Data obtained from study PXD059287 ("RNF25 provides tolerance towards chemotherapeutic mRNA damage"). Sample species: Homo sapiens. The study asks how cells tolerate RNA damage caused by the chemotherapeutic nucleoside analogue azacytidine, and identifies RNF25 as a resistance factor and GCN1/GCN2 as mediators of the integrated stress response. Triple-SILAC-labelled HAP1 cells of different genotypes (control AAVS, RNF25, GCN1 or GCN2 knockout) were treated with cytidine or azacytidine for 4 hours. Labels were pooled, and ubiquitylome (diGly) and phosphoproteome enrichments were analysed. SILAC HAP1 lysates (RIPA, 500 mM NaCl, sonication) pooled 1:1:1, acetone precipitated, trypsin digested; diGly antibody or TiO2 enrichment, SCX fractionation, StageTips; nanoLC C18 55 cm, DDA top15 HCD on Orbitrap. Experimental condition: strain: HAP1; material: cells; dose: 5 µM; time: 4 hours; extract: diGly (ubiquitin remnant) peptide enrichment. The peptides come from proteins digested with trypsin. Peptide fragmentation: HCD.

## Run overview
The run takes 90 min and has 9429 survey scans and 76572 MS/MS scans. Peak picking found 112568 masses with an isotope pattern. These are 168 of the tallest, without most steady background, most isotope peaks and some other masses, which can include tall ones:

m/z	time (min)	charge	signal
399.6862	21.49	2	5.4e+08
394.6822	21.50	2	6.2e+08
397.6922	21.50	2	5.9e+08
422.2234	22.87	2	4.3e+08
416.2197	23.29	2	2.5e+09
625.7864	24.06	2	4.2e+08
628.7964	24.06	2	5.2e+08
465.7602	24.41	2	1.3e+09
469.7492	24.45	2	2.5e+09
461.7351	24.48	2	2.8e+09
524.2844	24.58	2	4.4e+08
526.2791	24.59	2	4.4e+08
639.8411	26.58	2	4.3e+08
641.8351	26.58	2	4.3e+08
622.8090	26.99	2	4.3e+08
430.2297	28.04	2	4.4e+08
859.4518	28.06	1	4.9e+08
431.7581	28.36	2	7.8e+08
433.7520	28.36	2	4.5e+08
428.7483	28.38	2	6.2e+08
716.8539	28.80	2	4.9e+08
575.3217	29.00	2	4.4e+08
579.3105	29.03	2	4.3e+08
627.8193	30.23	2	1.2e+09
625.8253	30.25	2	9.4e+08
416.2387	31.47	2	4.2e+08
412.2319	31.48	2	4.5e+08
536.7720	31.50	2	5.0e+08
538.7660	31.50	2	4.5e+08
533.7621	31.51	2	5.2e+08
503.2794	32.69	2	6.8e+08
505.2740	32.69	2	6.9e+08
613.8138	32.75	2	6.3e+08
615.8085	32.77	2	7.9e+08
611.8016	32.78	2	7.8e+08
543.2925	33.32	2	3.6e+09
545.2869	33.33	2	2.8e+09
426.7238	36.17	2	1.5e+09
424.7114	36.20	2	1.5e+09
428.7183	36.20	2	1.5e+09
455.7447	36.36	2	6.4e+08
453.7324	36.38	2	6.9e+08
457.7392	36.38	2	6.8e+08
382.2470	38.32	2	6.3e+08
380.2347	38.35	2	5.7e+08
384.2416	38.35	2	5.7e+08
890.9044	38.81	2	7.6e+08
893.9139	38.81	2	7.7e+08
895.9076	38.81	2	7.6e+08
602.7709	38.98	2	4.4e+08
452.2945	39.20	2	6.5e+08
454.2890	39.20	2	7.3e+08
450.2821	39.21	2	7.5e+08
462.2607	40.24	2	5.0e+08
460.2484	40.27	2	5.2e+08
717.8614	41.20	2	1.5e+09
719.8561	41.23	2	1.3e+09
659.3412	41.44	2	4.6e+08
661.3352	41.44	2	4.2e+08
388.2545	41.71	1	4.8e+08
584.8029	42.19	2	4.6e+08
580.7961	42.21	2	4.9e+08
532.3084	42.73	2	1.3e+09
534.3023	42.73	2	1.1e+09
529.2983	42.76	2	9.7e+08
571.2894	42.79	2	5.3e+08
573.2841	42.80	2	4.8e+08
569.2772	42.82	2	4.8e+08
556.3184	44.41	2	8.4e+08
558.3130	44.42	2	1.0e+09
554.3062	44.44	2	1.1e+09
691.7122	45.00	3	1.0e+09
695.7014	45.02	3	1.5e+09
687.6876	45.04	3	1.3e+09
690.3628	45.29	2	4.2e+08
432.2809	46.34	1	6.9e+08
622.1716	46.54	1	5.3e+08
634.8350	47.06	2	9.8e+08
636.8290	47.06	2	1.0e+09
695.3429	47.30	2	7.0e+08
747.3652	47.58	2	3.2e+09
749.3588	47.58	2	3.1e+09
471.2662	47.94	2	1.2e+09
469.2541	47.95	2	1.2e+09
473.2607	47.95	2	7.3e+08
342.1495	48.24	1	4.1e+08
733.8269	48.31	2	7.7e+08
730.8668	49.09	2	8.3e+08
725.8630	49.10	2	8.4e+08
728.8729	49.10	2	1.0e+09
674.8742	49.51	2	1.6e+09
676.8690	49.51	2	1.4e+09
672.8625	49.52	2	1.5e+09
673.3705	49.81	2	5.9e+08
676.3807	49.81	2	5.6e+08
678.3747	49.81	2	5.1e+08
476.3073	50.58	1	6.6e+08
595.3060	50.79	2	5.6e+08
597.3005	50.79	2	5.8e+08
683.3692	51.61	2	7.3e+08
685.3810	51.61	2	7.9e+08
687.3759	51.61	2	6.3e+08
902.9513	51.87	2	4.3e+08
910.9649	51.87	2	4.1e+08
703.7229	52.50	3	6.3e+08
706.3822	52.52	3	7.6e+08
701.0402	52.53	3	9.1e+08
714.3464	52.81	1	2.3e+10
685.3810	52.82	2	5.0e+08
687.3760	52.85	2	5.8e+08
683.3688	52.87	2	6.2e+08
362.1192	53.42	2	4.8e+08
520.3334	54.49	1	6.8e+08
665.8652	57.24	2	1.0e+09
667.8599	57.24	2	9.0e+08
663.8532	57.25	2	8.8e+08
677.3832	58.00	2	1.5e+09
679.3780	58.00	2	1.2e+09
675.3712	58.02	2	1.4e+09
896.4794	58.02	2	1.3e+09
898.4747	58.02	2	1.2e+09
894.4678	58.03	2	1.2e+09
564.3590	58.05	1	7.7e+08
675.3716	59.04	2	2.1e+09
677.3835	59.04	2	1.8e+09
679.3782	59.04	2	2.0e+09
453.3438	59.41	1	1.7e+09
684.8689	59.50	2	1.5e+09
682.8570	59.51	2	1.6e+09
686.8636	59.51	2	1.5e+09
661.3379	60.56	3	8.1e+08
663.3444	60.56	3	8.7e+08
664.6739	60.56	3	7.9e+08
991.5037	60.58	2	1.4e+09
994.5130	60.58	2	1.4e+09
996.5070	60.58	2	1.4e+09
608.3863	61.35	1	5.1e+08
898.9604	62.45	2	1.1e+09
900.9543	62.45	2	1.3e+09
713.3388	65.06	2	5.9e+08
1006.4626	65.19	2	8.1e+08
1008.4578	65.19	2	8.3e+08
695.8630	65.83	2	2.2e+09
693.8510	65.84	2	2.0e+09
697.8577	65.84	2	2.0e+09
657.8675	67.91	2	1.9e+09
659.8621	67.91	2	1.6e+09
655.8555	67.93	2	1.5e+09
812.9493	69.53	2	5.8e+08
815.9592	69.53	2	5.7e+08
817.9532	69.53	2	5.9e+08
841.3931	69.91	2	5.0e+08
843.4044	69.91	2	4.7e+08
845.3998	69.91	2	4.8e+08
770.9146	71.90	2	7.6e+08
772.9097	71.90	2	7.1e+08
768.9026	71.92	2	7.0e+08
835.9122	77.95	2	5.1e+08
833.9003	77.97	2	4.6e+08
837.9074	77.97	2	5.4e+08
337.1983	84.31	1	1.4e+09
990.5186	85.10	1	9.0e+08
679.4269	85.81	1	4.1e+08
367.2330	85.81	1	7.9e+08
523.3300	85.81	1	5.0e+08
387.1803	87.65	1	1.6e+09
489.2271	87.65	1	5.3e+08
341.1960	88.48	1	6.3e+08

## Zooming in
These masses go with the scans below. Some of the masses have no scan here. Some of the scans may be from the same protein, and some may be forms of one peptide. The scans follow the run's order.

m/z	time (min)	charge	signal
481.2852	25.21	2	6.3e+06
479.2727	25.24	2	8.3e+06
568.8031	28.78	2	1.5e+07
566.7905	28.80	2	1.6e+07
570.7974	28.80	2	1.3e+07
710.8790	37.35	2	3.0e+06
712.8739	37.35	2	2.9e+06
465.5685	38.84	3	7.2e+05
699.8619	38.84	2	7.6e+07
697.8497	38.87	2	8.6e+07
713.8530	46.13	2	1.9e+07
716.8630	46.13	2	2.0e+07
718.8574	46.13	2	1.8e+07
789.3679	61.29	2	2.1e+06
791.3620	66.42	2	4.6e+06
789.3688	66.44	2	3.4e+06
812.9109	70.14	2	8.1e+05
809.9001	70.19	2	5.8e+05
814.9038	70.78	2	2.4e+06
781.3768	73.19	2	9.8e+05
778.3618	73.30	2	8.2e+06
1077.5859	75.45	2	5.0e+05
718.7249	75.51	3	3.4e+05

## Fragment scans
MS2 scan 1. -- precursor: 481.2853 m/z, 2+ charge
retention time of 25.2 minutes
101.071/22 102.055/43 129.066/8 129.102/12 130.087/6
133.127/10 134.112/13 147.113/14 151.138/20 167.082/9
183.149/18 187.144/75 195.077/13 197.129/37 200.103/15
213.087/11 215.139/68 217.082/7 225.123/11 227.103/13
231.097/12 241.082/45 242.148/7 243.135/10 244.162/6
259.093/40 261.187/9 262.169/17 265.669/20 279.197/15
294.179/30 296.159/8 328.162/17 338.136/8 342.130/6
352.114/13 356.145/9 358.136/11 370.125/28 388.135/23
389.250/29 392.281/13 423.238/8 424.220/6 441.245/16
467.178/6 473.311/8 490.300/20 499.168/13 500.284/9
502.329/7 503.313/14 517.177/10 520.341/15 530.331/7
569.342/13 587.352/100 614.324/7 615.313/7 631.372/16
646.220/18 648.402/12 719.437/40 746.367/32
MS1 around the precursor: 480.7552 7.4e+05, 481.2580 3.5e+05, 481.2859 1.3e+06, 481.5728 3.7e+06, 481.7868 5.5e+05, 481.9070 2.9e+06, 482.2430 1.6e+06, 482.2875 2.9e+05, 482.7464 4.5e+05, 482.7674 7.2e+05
Best hit: ELAQQIQK(+4.03) (0.99)
From: Eukaryotic initiation factor 4A-I (EIF4A1, P60842) (or a close relative)
Peaks accounted for: 215.14 [a2], 102.06 [a1], 719.44 [y6], 101.07 [imm Q], 151.14 [y1], 262.17 [y2-17], 328.16 [internal-AQQ], 441.25 [internal-LAQQ], 631.37 [y5-17], 520.34 [y4], 279.20 [y2], 503.31 [y4-17], 392.28 [y3], 134.11 [y1-17], 648.40 [y5], 225.12 [b2-18], 243.14 [b2], 133.13 [y1-18], 261.19 [y2-18], 296.16 [b3-18], 502.33 [y4-18], 424.22 [b4-18]

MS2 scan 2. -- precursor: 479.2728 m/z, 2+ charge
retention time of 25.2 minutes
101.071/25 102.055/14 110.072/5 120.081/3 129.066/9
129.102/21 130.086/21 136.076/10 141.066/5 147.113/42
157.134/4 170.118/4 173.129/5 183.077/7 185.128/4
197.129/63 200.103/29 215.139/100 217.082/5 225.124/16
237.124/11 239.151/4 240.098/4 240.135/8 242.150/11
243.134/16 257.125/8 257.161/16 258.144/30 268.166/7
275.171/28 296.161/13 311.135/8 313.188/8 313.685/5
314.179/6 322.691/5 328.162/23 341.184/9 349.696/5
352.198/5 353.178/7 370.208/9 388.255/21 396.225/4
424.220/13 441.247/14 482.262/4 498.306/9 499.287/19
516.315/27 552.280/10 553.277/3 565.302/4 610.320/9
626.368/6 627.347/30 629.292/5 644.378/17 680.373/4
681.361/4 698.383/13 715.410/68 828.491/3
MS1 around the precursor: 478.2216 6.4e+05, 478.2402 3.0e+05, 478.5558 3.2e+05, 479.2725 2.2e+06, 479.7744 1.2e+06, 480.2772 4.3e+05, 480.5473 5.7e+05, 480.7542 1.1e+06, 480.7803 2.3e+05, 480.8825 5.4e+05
Compared with scan 1, this peptide measures about 4.02 Da lighter. The peaks in common include scan 1's b2. Moved by the same mass: that scan's y1 to 147.11, y2 to 275.17, y3 to 388.26, y4 to 516.32, y5 to 644.38.
Best hit: ELAQQIQK (0.99)
From: Eukaryotic initiation factor 4A-I (EIF4A1, P60842) (or a close relative)
Peaks accounted for: 215.14 [a2], 715.41 [y6], 147.11 [y1], 258.14 [y2-17], 627.35 [y5-17], 200.10 [internal-AQ], 275.17 [y2], 516.32 [y4], 101.07 [imm Q], 328.16 [internal-AQQ], 129.10 [y1-18], 388.26 [y3], 130.09 [y1-17], 499.29 [y4-17], 644.38 [y5], 225.12 [b2-18], 243.13 [b2], 257.16 [y2-18], 102.06 [a1], 441.25 [internal-LAQQ], 698.38 [y6-17], 424.22 [b4-18], 296.16 [b3-18], 242.15 [internal-QI], 552.28 [b5-18], 498.31 [y4-18], 370.21 [internal-QQI], 257.13 [internal-QQ], 313.19 [internal-LAQ], 314.18 [y5-17^2], 349.70 [y6-17^2], 322.69 [y5^2], 157.13 [internal-LA-28], 185.13 [internal-LA], 828.49 [y7]

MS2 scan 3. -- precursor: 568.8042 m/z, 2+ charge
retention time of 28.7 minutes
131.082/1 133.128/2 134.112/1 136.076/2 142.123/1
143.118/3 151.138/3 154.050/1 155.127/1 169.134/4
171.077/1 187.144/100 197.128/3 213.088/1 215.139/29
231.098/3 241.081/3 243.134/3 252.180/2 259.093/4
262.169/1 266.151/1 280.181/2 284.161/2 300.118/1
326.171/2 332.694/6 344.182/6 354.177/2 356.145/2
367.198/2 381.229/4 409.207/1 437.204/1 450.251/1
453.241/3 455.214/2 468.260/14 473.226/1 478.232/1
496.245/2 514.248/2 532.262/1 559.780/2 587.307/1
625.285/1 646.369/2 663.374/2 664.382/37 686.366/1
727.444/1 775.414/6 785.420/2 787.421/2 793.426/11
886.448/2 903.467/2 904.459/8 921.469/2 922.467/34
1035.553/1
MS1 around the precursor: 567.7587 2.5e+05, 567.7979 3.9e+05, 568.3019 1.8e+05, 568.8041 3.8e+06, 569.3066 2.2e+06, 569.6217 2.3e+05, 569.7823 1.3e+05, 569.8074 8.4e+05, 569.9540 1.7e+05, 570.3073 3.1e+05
Best hit: TLEEPVSTEK(+4.03) (0.99)
From: Protein SCAF11 (SCAF11, Q99590)
Peaks accounted for: 187.14 [a2], 664.38 [y6], 922.47 [y8], 215.14 [b2], 468.26 [y4], 793.43 [y7], 904.46 [y8-18], 775.41 [y7-18], 344.18 [b3], 332.69 [y6^2], 259.09 [internal-EE], 381.23 [y3], 243.13 [internal-LE], 197.13 [b2-18], 231.10 [internal-TE], 241.08 [internal-EE-18], 151.14 [y1], 280.18 [y2], 514.25 [internal-PVSTE], 284.16 [internal-PVS], 326.17 [b3-18], 133.13 [y1-18], 455.21 [b4-18], 356.15 [internal-EEP], 646.37 [y6-18], 1035.55 [y9], 213.09 [internal-TE-18], 450.25 [y4-18], 134.11 [y1-17], 266.15 [internal-PVS-18], 262.17 [y2-18], 473.23 [b4]

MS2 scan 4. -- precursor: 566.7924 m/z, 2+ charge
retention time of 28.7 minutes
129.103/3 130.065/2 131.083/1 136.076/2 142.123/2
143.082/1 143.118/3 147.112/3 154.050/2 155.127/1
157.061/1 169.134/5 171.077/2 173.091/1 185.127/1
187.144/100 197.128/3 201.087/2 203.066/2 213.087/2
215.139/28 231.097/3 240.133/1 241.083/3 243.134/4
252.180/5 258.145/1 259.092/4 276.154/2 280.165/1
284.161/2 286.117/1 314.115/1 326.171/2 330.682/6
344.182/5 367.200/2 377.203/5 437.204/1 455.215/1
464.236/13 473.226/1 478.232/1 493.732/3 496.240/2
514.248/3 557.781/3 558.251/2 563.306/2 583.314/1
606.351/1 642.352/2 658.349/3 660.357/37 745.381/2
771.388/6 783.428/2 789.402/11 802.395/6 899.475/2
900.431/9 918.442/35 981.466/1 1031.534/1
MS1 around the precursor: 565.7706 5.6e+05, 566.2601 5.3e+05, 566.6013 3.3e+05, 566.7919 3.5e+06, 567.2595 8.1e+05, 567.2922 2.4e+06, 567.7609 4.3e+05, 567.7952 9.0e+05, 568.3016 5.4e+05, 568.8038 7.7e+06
Against scan 3, this peptide measures about 4.02 Da lighter. Shared peaks include that scan's b2, b3 and b4. Moved by the same mass: scan 3's y1 to 147.11, y2 to 276.15, y3 to 377.20, y4 to 464.24, y6 to 660.36.
Best hit: TLEEPVSTEK (0.99)
From: Protein SCAF11 (SCAF11, Q99590)
Peaks accounted for: 187.14 [a2], 660.36 [y6], 918.44 [y8], 215.14 [b2], 464.24 [y4], 789.40 [y7], 900.43 [y8-18], 771.39 [y7-18], 330.68 [y6^2], 377.20 [y3], 344.18 [b3], 259.09 [internal-EE], 243.13 [internal-LE], 514.25 [internal-PVSTE], 197.13 [b2-18], 231.10 [internal-TE], 241.08 [internal-EE-18], 129.10 [y1-18], 557.78 [p-18^2], 147.11 [y1], 276.15 [y2], 284.16 [internal-PVS], 563.31 [y5], 326.17 [b3-18], 642.35 [y6-18], 213.09 [internal-TE-18], 455.22 [b4-18], 1031.53 [y9], 258.15 [y2-18], 473.23 [b4]

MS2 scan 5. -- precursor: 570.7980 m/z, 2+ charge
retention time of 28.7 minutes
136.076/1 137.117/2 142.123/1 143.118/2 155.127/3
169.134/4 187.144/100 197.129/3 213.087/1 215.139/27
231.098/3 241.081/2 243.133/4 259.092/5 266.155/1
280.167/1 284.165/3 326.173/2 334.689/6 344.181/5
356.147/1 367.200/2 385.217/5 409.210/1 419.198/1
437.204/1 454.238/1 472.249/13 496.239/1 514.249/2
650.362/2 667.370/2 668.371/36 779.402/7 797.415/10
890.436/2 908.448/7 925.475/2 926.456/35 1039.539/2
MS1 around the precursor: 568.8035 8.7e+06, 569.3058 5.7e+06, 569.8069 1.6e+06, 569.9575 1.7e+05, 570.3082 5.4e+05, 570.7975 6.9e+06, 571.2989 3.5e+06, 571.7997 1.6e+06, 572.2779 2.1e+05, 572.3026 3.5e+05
Compared with scan 4, the neutral mass is about 8.01 Da heavier. The peaks in common include that scan's b2 and b3. Shifted by that mass, divided by the ion's charge: that scan's y1 to 155.13, y3 to 385.22, y4 to 472.25, y6 to 668.37, y6^2 to 334.69.
Best hit: TLEEPVSTEK(+8.01) (0.99)
From: Protein SCAF11 (SCAF11, Q99590)
Peaks accounted for: 187.14 [a2], 668.37 [y6], 926.46 [y8], 215.14 [b2], 472.25 [y4], 797.42 [y7], 908.45 [y8-18], 779.40 [y7-18], 334.69 [y6^2], 385.22 [y3], 259.09 [internal-EE], 344.18 [b3], 243.13 [internal-LE], 197.13 [b2-18], 155.13 [y1], 231.10 [internal-TE], 514.25 [internal-PVSTE], 241.08 [internal-EE-18], 650.36 [y6-18], 326.17 [b3-18], 1039.54 [y9], 137.12 [y1-18], 356.15 [internal-EEP], 454.24 [y4-18], 213.09 [internal-TE-18]

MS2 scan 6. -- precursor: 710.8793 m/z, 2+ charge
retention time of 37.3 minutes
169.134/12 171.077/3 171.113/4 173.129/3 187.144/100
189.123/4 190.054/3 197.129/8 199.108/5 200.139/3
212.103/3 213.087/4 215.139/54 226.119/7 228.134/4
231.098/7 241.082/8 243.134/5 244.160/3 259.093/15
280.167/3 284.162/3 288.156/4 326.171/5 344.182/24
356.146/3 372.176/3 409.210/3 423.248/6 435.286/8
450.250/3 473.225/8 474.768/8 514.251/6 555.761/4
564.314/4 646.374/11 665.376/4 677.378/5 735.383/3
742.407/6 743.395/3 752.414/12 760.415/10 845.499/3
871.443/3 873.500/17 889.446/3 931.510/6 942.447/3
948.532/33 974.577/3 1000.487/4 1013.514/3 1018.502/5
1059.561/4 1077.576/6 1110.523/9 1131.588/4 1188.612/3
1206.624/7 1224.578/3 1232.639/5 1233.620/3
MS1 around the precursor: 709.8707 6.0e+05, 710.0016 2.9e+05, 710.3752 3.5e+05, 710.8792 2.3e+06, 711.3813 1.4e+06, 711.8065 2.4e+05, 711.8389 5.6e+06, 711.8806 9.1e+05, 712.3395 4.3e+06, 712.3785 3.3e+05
Against scan 3, the neutral mass is about 284.15 Da heavier. Shared peaks include scan 3's b2, b3 and b4. Moved by the same mass, divided by the ion's charge: that scan's y1 to 435.29 (y4 here), y3 to 665.38 (y6 here), y4 to 752.41 (y7 here), y6 to 948.53 (y9 here), y6^2 to 474.77 (y9^2 here).
Best hit: TLEEPVSTEK(+4.03)NIG (0.99)
From: Protein SCAF11 (SCAF11, Q99590)
Peaks accounted for: 187.14 [a2], 215.14 [b2], 948.53 [y9], 344.18 [b3], 259.09 [internal-EE], 752.41 [y7], 646.37 [internal-PVSTEK(+4.03)], 473.23 [b4], 474.77 [y9^2], 197.13 [b2-18], 241.08 [internal-EE-18], 435.29 [y4], 1206.62 [y11], 231.10 [internal-TE], 931.51 [y9-17], 514.25 [internal-PVSTE], 1077.58 [y10], 326.17 [b3-18], 1232.64 [b11], 243.13 [internal-LE], 228.13 [internal-NI], 288.16 [internal-VST], 213.09 [internal-TE-18], 665.38 [y6], 189.12 [y2], 1059.56 [y10-18], 171.11 [y2-18], 735.38 [y7-17], 284.16 [internal-PVS], 372.18 [internal-LEE], 200.14 [internal-NI-28], 1188.61 [y11-18], 356.15 [internal-EEP], 450.25 [internal-STEK(+4.03)]

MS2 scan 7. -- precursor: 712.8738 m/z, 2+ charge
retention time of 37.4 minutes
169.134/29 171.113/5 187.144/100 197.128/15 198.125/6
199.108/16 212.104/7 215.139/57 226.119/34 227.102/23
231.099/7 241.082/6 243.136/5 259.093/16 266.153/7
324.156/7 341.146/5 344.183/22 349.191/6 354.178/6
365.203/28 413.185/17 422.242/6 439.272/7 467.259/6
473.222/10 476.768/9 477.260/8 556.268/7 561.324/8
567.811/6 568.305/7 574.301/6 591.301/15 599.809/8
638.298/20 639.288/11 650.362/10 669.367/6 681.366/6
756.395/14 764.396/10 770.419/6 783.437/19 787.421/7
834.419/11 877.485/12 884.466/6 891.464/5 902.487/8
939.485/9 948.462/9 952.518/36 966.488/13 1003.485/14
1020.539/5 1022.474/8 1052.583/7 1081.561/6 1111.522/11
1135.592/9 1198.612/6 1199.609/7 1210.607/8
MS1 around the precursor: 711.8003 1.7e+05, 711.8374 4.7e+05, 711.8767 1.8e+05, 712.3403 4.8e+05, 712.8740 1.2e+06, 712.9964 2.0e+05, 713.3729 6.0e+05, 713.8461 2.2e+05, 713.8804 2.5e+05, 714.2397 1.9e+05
Relative to scan 5, the neutral mass is about 284.15 Da heavier. Shared peaks include scan 5's b2 and b3. Moved by the same mass, divided by the ion's charge: scan 5's y1 to 439.27 (y4 here), y3 to 669.37 (y6 here), y4 to 756.40 (y7 here), y6 to 952.52 (y9 here), y6^2 to 476.77 (y9^2 here).
Best hit: TLEEPVSTEK(+8.01)NIG (0.99)
From: Protein SCAF11 (SCAF11, Q99590)
Peaks accounted for: 187.14 [a2], 215.14 [b2], 952.52 [y9], 344.18 [b3], 197.13 [b2-18], 756.40 [y7], 650.36 [internal-PVSTEK(+8.01)], 473.22 [b4], 476.77 [y9^2], 1210.61 [y11], 439.27 [y4], 1081.56 [y10], 669.37 [y6], 171.11 [y2-18]

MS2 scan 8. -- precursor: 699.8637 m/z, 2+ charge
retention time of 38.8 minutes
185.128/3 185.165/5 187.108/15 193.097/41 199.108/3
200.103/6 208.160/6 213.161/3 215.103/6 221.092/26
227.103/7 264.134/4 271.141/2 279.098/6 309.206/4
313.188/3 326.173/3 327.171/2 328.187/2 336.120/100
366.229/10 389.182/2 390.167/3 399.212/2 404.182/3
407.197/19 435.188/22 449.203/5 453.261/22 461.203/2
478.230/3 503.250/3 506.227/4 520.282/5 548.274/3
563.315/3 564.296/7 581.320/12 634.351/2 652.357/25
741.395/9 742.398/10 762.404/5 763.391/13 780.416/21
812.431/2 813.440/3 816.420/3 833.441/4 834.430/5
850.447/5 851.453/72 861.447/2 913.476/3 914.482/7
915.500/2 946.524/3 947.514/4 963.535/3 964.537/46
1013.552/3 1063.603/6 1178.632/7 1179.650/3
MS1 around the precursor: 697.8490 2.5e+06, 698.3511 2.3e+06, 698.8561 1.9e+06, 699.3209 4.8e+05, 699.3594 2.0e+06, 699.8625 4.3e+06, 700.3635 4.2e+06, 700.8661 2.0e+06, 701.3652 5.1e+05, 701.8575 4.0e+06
Best hit: GYDVIAQAQSGTGK(+4.03) (0.99)
From: Eukaryotic initiation factor 4A-I (EIF4A1, P60842) (or a close relative)
Peaks accounted for: 336.12 [b3], 851.45 [y9], 964.54 [y10], 193.10 [a2], 221.09 [b2], 652.36 [y7], 453.26 [y5], 435.19 [b4], 780.42 [y8], 187.11 [internal-DV-28], 763.39 [y8-17], 581.32 [y6], 366.23 [y4], 1178.63 [y12], 564.30 [y6-17], 1063.60 [y11], 208.16 [y2], 200.10 [internal-AQ], 279.10 [internal-YD], 215.10 [internal-DV], 834.43 [y9-17], 185.17 [internal-VI-28], 762.40 [y8-18], 309.21 [y3], 833.44 [y9-18], 947.51 [y10-17], 213.16 [internal-VI], 548.27 [b5], 185.13 [internal-IA], 946.52 [y10-18], 313.19 [internal-IAQ], 563.32 [y6-18], 328.19 [internal-DVI], 271.14 [internal-AQA], 634.35 [y7-18]

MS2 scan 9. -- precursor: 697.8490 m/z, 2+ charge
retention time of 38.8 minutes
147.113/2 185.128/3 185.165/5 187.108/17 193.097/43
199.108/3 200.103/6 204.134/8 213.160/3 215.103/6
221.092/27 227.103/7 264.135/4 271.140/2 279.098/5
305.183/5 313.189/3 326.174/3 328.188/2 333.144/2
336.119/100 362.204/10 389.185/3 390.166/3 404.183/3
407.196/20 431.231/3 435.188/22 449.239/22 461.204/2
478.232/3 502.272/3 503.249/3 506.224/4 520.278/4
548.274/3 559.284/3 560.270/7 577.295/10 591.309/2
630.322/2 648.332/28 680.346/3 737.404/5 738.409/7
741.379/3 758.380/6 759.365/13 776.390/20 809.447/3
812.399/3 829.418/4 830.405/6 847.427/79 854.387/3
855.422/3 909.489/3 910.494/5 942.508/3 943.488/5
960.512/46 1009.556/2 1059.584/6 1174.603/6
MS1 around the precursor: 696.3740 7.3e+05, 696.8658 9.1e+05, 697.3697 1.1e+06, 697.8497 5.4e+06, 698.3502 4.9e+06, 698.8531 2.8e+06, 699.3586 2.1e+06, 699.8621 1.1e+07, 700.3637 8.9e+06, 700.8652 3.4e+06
Against scan 8, the neutral mass is about 4.03 Da lighter. Recurring here: that scan's b2, b3, b4 and b5. Shifted by that mass: that scan's y2 to 204.13, y3 to 305.18, y4 to 362.20, y5 to 449.24, y6 to 577.30.
Best hit: GYDVIAQAQSGTGK (0.99)
From: Eukaryotic initiation factor 4A-I (EIF4A1, P60842) (or a close relative)
Peaks accounted for: 336.12 [b3], 847.43 [y9], 960.51 [y10], 193.10 [a2], 648.33 [y7], 221.09 [b2], 435.19 [b4], 449.24 [y5], 776.39 [y8], 187.11 [y2-17], 759.37 [y8-17], 577.30 [y6], 362.20 [y4], 204.13 [y2], 560.27 [y6-17], 1174.60 [y12], 1059.58 [y11], 200.10 [internal-AQ], 215.10 [internal-DV], 758.38 [y8-18], 830.41 [y9-17], 185.17 [internal-VI-28], 305.18 [y3], 279.10 [internal-YD], 943.49 [y10-17], 829.42 [y9-18], 520.28 [a5], 213.16 [internal-VI], 942.51 [y10-18], 559.28 [y6-18], 548.27 [b5], 185.13 [internal-IA], 313.19 [internal-IAQ], 630.32 [y7-18], 328.19 [internal-DVI], 271.14 [internal-AQA], 147.11 [y1]

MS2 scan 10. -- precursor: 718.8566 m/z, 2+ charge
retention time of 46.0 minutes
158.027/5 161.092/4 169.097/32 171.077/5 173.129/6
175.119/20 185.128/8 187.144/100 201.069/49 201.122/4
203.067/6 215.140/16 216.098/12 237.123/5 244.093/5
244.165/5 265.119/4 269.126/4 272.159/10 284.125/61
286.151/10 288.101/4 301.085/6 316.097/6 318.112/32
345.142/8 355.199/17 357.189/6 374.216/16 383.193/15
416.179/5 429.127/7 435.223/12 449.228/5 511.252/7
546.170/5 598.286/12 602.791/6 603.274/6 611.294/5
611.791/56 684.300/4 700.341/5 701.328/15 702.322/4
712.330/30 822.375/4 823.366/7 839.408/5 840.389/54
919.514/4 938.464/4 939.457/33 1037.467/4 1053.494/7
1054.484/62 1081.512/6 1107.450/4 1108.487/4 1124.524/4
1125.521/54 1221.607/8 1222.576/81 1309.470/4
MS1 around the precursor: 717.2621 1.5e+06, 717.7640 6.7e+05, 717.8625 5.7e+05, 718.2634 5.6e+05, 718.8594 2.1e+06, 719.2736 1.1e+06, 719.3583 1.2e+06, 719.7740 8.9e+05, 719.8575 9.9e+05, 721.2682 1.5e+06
Best hit: TLPADVQNYYSR(+10.01) (0.99)
From: Protein SCAF11 (SCAF11, Q99590)
Peaks accounted for: 187.14 [a2], 1222.58 [y10], 1054.48 [y8], 284.13 [internal-PAD], 611.79 [y10^2], 1125.52 [y9], 840.39 [y6], 939.46 [y7], 169.10 [internal-PA], 712.33 [y5], 215.14 [b2], 383.19 [internal-PADV], 598.29 [y4], 435.22 [y3], 272.16 [y2], 185.13 [y1], 823.37 [y6-17], 511.25 [internal-PADVQ], 603.27 [y10-17^2], 602.79 [y10-18^2], 822.38 [y6-18], 1037.47 [y8-17], 1108.49 [y9-17]

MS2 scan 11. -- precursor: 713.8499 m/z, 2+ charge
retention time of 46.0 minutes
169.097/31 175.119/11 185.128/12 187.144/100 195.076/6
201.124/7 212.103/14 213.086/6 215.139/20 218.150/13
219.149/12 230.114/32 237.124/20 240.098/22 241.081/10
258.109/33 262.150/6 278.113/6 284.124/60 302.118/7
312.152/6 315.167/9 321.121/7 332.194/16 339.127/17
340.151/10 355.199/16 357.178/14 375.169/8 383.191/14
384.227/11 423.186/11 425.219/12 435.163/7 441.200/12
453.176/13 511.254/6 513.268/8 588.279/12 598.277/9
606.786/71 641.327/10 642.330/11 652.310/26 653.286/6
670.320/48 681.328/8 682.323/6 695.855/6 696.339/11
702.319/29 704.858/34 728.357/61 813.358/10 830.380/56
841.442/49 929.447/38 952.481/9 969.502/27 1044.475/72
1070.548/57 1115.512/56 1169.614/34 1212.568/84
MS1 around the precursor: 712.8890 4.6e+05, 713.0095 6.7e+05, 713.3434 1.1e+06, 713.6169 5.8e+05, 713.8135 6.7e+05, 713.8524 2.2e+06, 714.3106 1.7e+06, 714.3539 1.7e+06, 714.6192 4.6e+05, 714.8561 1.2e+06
Relative to scan 10, the neutral mass is about 10.01 Da lighter. The peaks in common include that scan's b2. Moved by the same mass: scan 10's y1 to 175.12, y2 to 262.15, y3 to 425.22, y4 to 588.28, y5 to 702.32.
Best hit: TLPADVQNYYSR (0.99)
From: Protein SCAF11 (SCAF11, Q99590)
Peaks accounted for: 187.14 [a2], 1212.57 [y10], 1044.48 [y8], 606.79 [y10^2], 284.12 [internal-PAD], 830.38 [y6], 1115.51 [y9], 929.45 [y7], 169.10 [internal-PA], 702.32 [y5], 215.14 [b2], 383.19 [internal-PADV], 425.22 [y3], 588.28 [y4], 175.12 [y1], 813.36 [y6-17], 598.28 [y10-17^2], 511.25 [internal-PADVQ], 262.15 [y2], 278.11 [internal-NY]

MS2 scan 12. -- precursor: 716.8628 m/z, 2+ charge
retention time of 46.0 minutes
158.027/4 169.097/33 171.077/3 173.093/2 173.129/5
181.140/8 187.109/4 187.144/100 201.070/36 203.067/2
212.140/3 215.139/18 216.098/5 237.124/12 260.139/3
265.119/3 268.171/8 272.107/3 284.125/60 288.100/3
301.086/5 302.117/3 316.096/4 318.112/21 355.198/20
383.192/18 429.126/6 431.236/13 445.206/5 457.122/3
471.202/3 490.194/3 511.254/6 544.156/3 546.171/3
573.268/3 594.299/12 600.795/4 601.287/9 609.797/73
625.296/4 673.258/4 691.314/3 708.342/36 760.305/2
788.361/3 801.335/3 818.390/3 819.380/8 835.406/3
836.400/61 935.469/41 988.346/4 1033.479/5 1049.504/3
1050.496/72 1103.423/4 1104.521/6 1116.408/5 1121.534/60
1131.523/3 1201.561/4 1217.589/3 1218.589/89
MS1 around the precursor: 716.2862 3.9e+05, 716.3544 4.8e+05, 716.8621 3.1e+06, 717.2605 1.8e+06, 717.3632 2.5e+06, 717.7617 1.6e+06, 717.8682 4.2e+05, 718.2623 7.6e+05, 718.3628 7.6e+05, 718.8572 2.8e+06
Against scan 11, this peptide measures about 6.03 Da heavier. The peaks in common include that scan's b2. Moved by the same mass: scan 11's y1 to 181.14, y2 to 268.17, y3 to 431.24, y4 to 594.30, y5 to 708.34.
Best hit: TLPADVQNYYSR(+6.02) (0.99)
From: Protein SCAF11 (SCAF11, Q99590)
Peaks accounted for: 187.14 [a2], 1218.59 [y10], 609.80 [y10^2], 1050.50 [y8], 836.40 [y6], 284.13 [internal-PAD], 1121.53 [y9], 935.47 [y7], 708.34 [y5], 169.10 [internal-PA], 215.14 [b2], 383.19 [internal-PADV], 431.24 [y3], 594.30 [y4], 601.29 [y10-17^2], 181.14 [y1], 268.17 [y2], 819.38 [y6-17], 511.25 [internal-PADVQ], 600.80 [y10-18^2], 625.30 [internal-PADVQN], 1201.56 [y10-17], 691.31 [y5-17], 818.39 [y6-18]

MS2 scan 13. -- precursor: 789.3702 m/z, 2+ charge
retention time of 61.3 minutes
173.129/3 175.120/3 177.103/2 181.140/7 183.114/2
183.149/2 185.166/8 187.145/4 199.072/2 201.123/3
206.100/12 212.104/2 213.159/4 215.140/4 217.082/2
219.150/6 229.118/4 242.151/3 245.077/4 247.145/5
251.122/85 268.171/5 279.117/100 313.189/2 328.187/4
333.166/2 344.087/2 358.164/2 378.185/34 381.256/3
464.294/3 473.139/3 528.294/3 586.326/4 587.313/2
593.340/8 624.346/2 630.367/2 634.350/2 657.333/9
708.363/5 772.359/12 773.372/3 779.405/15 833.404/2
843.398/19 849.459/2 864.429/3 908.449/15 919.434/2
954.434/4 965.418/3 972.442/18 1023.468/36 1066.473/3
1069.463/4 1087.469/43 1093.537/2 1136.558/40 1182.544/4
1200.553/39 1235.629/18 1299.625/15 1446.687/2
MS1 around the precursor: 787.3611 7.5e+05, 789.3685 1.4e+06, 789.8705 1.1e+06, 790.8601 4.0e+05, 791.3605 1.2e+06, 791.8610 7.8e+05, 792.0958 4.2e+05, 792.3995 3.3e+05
Best hit: MFVLDEADEM(+15.99)LSR(+6.02) (0.99)
From: Eukaryotic initiation factor 4A-I (EIF4A1, P60842) (or a close relative)
Peaks accounted for: 279.12 [b2], 251.12 [a2], 1087.47 [y9], 1136.56 [y10-64], 1200.55 [y10], 1023.47 [y9-64], 378.19 [b3], 843.40 [y7], 972.44 [y8], 1235.63 [y11-64], 1299.63 [y11], 779.41 [y7-64], 908.45 [y8-64], 772.36 [y6], 657.33 [y5], 185.17 [internal-VL-28], 593.34 [y5-64], 181.14 [y1], 219.15 [internal-FV-28], 247.15 [internal-FV], 708.36 [y6-64], 268.17 [y2], 229.12 [internal-LD], 1069.46 [y9-18], 954.43 [y8-18], 1182.54 [y10-18], 213.16 [internal-VL], 328.19 [internal-VLD], 245.08 [internal-DE], 528.29 [y4], 464.29 [y4-64], 201.12 [internal-LS], 381.26 [y3], 173.13 [internal-LS-28], 217.08 [internal-DE-28], 1446.69 [y12], 358.16 [internal-LDE], 183.11 [internal-LS-18]

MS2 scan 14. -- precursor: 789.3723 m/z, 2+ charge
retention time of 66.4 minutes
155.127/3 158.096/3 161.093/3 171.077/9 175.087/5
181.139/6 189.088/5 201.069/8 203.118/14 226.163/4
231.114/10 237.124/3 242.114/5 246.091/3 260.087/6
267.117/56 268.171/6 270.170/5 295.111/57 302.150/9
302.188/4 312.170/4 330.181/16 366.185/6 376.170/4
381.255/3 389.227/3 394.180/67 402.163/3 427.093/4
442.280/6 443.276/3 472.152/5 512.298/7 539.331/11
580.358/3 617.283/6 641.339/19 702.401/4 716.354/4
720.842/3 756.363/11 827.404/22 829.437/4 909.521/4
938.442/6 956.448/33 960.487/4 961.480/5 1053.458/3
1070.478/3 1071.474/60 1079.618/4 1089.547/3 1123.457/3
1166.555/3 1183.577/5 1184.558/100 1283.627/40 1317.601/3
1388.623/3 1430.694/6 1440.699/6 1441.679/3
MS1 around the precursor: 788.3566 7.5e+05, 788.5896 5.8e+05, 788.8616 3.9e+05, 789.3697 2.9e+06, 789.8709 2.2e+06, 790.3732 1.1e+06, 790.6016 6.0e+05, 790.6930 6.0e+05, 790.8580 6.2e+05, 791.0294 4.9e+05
The same precursor as scan 13, but 5 min later. A modification may sit on another residue here, which would move the fragments between the two sites. The peaks in common include scan 13's y1, y2 and y3.
Best hit: M(+15.99)FVLDEADEMLSR(+6.02) (0.99)
From: Eukaryotic initiation factor 4A-I (EIF4A1, P60842) (or a close relative)
Peaks accounted for: 1184.56 [y10], 394.18 [b3], 1071.47 [y9], 295.11 [b2], 267.12 [a2], 1283.63 [y11], 956.45 [y8], 827.40 [y7], 641.34 [y5], 330.18 [b3-64], 756.36 [y6], 231.11 [b2-64], 512.30 [y4], 268.17 [y2], 938.44 [y8-18], 1430.69 [y12], 366.19 [a3], 181.14 [y1], 376.17 [b3-18], 381.26 [y3], 1166.56 [y10-18], 1053.46 [y9-18]

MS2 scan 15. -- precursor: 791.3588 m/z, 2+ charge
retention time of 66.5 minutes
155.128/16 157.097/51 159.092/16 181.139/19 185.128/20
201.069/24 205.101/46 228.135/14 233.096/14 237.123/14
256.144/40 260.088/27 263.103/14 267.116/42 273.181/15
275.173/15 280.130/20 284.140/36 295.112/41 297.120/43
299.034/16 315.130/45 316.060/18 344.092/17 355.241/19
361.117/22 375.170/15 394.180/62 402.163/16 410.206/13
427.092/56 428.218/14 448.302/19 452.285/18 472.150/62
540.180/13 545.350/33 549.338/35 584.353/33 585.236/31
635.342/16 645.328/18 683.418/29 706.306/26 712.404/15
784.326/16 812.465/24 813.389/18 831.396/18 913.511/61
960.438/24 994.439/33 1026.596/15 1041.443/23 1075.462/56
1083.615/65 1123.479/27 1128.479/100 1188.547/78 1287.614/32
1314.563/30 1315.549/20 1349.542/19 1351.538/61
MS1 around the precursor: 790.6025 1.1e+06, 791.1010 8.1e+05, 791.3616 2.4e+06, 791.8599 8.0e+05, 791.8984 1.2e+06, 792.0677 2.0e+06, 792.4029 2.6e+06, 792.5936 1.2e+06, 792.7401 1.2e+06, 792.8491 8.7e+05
Against scan 14, this peptide measures about 3.97 Da heavier. The peaks in common include scan 14's b2 and b3. Shifted by that mass: scan 14's y5 to 645.33, y7 to 831.40, y8 to 960.44, y9 to 1075.46, y10 to 1188.55.
Best hit: M(+15.99)FVLDEADEMLSR(+10.01) (0.99)
From: Eukaryotic initiation factor 4A-I (EIF4A1, P60842) (or a close relative)
Peaks accounted for: 1188.55 [y10], 394.18 [b3], 1075.46 [y9], 267.12 [a2], 295.11 [b2], 1287.61 [y11], 960.44 [y8], 185.13 [y1], 831.40 [y7], 813.39 [y7-18], 645.33 [y5]

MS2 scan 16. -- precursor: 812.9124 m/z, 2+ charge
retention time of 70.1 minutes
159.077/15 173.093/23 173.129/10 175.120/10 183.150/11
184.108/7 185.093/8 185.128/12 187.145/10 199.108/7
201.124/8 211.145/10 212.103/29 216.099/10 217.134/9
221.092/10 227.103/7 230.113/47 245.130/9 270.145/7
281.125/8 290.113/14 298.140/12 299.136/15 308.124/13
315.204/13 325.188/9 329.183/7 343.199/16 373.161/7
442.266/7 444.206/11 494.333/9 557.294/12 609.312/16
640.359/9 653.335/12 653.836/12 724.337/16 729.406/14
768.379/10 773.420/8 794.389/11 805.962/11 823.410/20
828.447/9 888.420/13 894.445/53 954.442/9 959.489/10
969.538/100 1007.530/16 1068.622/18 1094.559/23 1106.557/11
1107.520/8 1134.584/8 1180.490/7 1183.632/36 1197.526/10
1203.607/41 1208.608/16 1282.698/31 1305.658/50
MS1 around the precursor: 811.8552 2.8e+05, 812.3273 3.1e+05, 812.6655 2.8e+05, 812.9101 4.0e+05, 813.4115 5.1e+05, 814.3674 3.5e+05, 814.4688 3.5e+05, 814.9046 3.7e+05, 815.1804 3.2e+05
Best hit: TAFPNSIAVDLC[+125.0477]SR[+6.0201] (0.90)
From: HEAT repeat-containing protein 3 (HEATR3, Q7Z4Q2)
Peaks accounted for: 894.45 [y7], 1305.66 [y11], 173.09 [b2], 1094.56 [y9], 823.41 [y6], 609.31 [y4], 1208.61 [y10], 724.34 [y5], 1007.53 [y8], 299.14 [internal-PNS], 653.84 [y11^2 isotope], 653.34 [y11^2], 281.13 [internal-PNS-18]

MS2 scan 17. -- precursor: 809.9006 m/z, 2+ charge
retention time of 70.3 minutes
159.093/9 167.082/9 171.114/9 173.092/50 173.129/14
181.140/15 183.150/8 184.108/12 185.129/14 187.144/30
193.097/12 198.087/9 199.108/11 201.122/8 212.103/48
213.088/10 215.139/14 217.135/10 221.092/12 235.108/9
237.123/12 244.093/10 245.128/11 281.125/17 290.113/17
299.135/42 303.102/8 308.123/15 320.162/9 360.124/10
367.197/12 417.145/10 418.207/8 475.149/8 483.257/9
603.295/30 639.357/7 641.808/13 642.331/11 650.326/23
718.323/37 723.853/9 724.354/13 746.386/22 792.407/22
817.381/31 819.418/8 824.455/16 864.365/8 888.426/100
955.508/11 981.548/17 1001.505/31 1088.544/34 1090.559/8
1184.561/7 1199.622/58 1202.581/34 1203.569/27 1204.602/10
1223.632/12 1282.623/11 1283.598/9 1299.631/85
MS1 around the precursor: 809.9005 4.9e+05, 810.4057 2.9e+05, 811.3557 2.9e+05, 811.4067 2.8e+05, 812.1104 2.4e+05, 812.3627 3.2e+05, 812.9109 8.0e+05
Against scan 16, this peptide measures about 6.02 Da lighter. Shared peaks include scan 16's b2. Moved by the same mass: scan 16's y4 to 603.30, y5 to 718.32, y6 to 817.38, y7 to 888.43, y8 to 1001.51.
Best hit: TAFPNSIAVDLC[+125.0477]SR (0.90)
From: HEAT repeat-containing protein 3 (HEATR3, Q7Z4Q2)
Peaks accounted for: 888.43 [y7], 1299.63 [y11], 173.09 [b2], 212.10 [internal-PN], 299.14 [internal-PNS], 718.32 [y5], 1202.58 [y10], 1088.54 [y9], 1001.51 [y8], 817.38 [y6], 603.30 [y4], 650.33 [y11^2], 281.13 [internal-PNS-18], 173.13 [internal-SI-28], 185.13 [internal-IA], 724.35 [y12^2 isotope], 641.81 [y11-17^2], 184.11 [internal-PN-28], 1282.62 [y11-17], 245.13 [y2-17], 320.16 [b3], 723.85 [y12^2], 483.26 [internal-PNSIA], 171.11 [internal-AV], 201.12 [internal-SI], 1184.56 [y10-18]

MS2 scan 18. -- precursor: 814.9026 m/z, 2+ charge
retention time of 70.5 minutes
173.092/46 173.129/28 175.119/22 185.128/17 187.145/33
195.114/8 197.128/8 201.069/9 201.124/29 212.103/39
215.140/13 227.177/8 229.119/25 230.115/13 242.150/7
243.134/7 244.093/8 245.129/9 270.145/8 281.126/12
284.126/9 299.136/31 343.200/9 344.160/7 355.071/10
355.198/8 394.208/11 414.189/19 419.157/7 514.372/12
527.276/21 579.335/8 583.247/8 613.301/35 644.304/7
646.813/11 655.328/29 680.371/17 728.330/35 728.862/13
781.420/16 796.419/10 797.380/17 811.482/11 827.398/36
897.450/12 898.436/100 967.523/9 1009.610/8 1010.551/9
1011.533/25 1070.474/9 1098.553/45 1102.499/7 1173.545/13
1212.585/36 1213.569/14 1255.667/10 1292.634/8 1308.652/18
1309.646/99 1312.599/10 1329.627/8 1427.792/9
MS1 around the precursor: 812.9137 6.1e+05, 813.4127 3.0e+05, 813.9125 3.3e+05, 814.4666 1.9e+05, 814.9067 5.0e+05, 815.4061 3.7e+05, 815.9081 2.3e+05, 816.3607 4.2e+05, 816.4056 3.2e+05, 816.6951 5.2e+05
Against scan 17, the neutral mass is about 10.00 Da heavier. The peaks in common include scan 17's b2. Moved by the same mass: that scan's y4 to 613.30, y5 to 728.33, y6 to 827.40, y7 to 898.44, y9 to 1098.55.
Best hit: TAFPNSIAVDLC[+125.0477]SR[+10.0083] (0.90)
From: HEAT repeat-containing protein 3 (HEATR3, Q7Z4Q2)
Peaks accounted for: 898.44 [y7], 1309.65 [y11], 173.09 [b2], 1098.55 [y9], 212.10 [internal-PN], 827.40 [y6], 1212.59 [y10], 613.30 [y4], 728.33 [y5], 299.14 [internal-PNS], 201.12 [internal-SI], 655.33 [y11^2], 173.13 [internal-SI-28], 229.12 [internal-DL], 185.13 [y1], 728.86 [y12^2], 281.13 [internal-PNS-18], 646.81 [y11-17^2], 245.13 [internal-FP]

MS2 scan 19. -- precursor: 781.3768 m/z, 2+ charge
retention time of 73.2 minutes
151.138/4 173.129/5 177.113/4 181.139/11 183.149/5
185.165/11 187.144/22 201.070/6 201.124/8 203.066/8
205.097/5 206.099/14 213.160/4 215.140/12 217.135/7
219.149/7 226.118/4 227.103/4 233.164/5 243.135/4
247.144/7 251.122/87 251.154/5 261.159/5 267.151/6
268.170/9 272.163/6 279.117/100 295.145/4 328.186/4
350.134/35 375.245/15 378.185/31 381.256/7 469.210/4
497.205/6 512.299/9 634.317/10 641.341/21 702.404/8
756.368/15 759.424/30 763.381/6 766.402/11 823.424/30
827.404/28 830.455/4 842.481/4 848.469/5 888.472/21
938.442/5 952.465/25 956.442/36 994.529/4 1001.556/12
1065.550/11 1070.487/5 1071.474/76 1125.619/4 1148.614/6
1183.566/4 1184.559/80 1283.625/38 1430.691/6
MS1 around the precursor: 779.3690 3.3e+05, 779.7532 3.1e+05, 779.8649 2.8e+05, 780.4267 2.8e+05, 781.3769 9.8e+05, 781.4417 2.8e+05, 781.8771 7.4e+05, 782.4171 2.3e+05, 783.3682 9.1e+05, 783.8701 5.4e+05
Compared with scan 13, the neutral mass is about 15.99 Da lighter. The peaks in common include that scan's b2, b3, y1, y2 and y3. Moved by the same mass: that scan's y4 to 512.30, y5 to 641.34, y6 to 756.37, y7 to 827.40, y8 to 956.44.
Best hit: MFVLDEADEMLSR(+6.02) (0.90)
From: Eukaryotic initiation factor 4A-I (EIF4A1, P60842) (or a close relative)
Peaks accounted for: 279.12 [b2], 251.12 [a2], 1184.56 [y10], 1071.47 [y9], 1283.63 [y11], 956.44 [y8], 378.19 [b3], 827.40 [y7], 641.34 [y5], 756.37 [y6], 181.14 [y1], 185.17 [internal-VL-28], 268.17 [y2], 512.30 [y4], 201.12 [internal-LS], 219.15 [internal-FV-28], 247.14 [internal-FV], 381.26 [y3], 1430.69 [y12], 173.13 [internal-LS-28], 938.44 [y8-18], 328.19 [internal-VLD], 213.16 [internal-VL]

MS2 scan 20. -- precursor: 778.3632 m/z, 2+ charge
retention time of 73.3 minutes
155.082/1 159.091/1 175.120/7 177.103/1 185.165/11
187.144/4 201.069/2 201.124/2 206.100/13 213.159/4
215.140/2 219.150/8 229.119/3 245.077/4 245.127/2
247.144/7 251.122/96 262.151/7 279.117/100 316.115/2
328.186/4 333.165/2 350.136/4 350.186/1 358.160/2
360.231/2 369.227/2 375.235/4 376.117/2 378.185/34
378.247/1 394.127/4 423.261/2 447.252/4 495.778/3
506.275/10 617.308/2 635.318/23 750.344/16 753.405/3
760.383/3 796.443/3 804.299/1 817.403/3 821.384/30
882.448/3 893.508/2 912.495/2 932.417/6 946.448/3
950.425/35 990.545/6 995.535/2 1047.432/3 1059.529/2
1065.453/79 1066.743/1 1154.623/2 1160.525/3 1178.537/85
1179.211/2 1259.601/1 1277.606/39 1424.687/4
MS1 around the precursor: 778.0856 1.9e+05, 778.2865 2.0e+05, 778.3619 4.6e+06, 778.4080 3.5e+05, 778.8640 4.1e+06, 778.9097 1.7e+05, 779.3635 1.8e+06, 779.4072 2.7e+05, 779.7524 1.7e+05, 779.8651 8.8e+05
Compared with scan 19, this peptide measures about 6.03 Da lighter. Recurring here: scan 19's b2 and b3. Moved by the same mass: that scan's y2 to 262.15, y3 to 375.24, y4 to 506.28, y5 to 635.32, y6 to 750.34.
Best hit: MFVLDEADEMLSR (0.99)
From: Eukaryotic initiation factor 4A-I (EIF4A1, P60842) (or a close relative)
Peaks accounted for: 279.12 [b2], 251.12 [a2], 1178.54 [y10], 1065.45 [y9], 1277.61 [y11], 950.43 [y8], 378.19 [b3], 821.38 [y7], 635.32 [y5], 750.34 [y6], 185.17 [internal-VL-28], 506.28 [y4], 219.15 [internal-FV-28], 247.14 [internal-FV], 175.12 [y1], 262.15 [y2], 932.42 [y8-18], 328.19 [internal-VLD], 375.24 [y3], 213.16 [internal-VL], 245.08 [internal-DE], 1160.53 [y10-18], 1047.43 [y9-18], 229.12 [internal-LD], 201.12 [internal-LS], 358.16 [internal-LDE], 376.12 [internal-DEM], 316.12 [internal-DEA], 245.13 [y2-17], 617.31 [y5-18], 360.23 [internal-FVL], 1259.60 [y11-18], 350.19 [a3]
Probably co-isolated: SDFFLEGPFM(+15.99)PPR (2+, m/z 778.37): 350.14 [b3], 369.23 [y3], 760.38 [y6], 817.40 [y7], 946.45 [y8], 1059.53 [y9]

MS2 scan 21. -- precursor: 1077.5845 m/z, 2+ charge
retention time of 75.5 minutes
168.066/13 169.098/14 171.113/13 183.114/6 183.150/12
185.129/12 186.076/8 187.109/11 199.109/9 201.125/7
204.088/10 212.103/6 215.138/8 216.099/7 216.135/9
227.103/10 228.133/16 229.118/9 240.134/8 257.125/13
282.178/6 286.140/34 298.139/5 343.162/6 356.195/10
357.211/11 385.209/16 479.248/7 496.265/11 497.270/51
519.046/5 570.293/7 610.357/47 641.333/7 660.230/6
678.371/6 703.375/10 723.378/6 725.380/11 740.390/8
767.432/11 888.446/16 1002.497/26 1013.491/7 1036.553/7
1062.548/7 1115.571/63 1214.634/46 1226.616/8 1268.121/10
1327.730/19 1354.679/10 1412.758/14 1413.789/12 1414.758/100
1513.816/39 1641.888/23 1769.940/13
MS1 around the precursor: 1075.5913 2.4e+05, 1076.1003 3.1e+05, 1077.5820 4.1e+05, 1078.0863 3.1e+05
Best hit: GIDVQQVSLVINYDLPTNR(+10.01) (0.90)
From: Eukaryotic initiation factor 4A-I (EIF4A1, P60842) (or a close relative)
Peaks accounted for: 1414.76 [y12], 1115.57 [y9], 497.27 [y4], 610.36 [y5], 1214.63 [y10], 1513.82 [y13], 286.14 [b3], 1002.50 [y8], 1641.89 [y14], 1327.73 [y11], 888.45 [y7], 385.21 [b4], 228.13 [internal-VQ], 1412.76 [b13-17], 169.10 [internal-VS-18], 1769.94 [y15], 257.13 [internal-QQ], 171.11 [b2], 185.13 [y1], 725.38 [y6], 357.21 [a4], 187.11 [internal-VS], 356.20 [internal-VQQ], 229.12 [internal-ID], 199.11 [internal-PT], 740.39 [b7], 216.10 [internal-TN], 641.33 [b6], 201.13 [internal-SL], 723.38 [b7-17], 183.11 [internal-SL-18], 343.16 [internal-DVQ]

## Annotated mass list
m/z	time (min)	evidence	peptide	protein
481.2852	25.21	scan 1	ELAQQIQK(+4.03)	EIF4A1 (or a close relative)
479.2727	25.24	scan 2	ELAQQIQK	EIF4A1 (or a close relative)
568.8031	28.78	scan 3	TLEEPVSTEK(+4.03)	SCAF11
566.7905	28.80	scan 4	TLEEPVSTEK	SCAF11
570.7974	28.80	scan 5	TLEEPVSTEK(+8.01)	SCAF11
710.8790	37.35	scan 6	TLEEPVSTEK(+4.03)NIG	SCAF11
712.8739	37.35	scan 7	TLEEPVSTEK(+8.01)NIG	SCAF11
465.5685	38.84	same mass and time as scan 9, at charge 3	GYDVIAQAQSGTGK	EIF4A1 (or a close relative)
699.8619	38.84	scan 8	GYDVIAQAQSGTGK(+4.03)	EIF4A1 (or a close relative)
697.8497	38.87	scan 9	GYDVIAQAQSGTGK	EIF4A1 (or a close relative)
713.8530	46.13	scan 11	TLPADVQNYYSR	SCAF11
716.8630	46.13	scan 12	TLPADVQNYYSR(+6.02)	SCAF11
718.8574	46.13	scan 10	TLPADVQNYYSR(+10.01)	SCAF11
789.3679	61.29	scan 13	MFVLDEADEM(+15.99)LSR(+6.02)	EIF4A1 (or a close relative)
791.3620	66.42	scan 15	M(+15.99)FVLDEADEMLSR(+10.01)	EIF4A1 (or a close relative)
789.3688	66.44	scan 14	M(+15.99)FVLDEADEMLSR(+6.02)	EIF4A1 (or a close relative)
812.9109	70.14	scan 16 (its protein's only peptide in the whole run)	TAFPNSIAVDLC[+125.0477]SR[+6.0201]	HEATR3 (rests on one peptide)
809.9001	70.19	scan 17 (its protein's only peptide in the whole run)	TAFPNSIAVDLC[+125.0477]SR	HEATR3 (rests on one peptide)
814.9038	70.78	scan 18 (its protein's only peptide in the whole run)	TAFPNSIAVDLC[+125.0477]SR[+10.0083]	HEATR3 (rests on one peptide)
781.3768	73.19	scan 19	MFVLDEADEMLSR(+6.02)	EIF4A1 (or a close relative)
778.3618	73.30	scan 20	MFVLDEADEMLSR	EIF4A1 (or a close relative)
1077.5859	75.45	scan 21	GIDVQQVSLVINYDLPTNR(+10.01)	EIF4A1 (or a close relative)
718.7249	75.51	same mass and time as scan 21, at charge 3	GIDVQQVSLVINYDLPTNR(+10.01)	EIF4A1 (or a close relative)

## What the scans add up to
- Scans 1, 2, 8, 9, 13, 14, 15, 19, 20 and 21: 4 peptides of Eukaryotic initiation factor 4A-I (EIF4A1, P60842). These scans cover residues 69-82, 111-118, 178-190 and 335-353 of its 406 residues. Each could also come from a close relative.
- Scans 3, 4, 5, 6, 7, 10, 11 and 12: 3 peptides of Protein SCAF11 (SCAF11, Q99590). These scans cover residues 1153-1164 and 1451-1463 of its 1463 residues.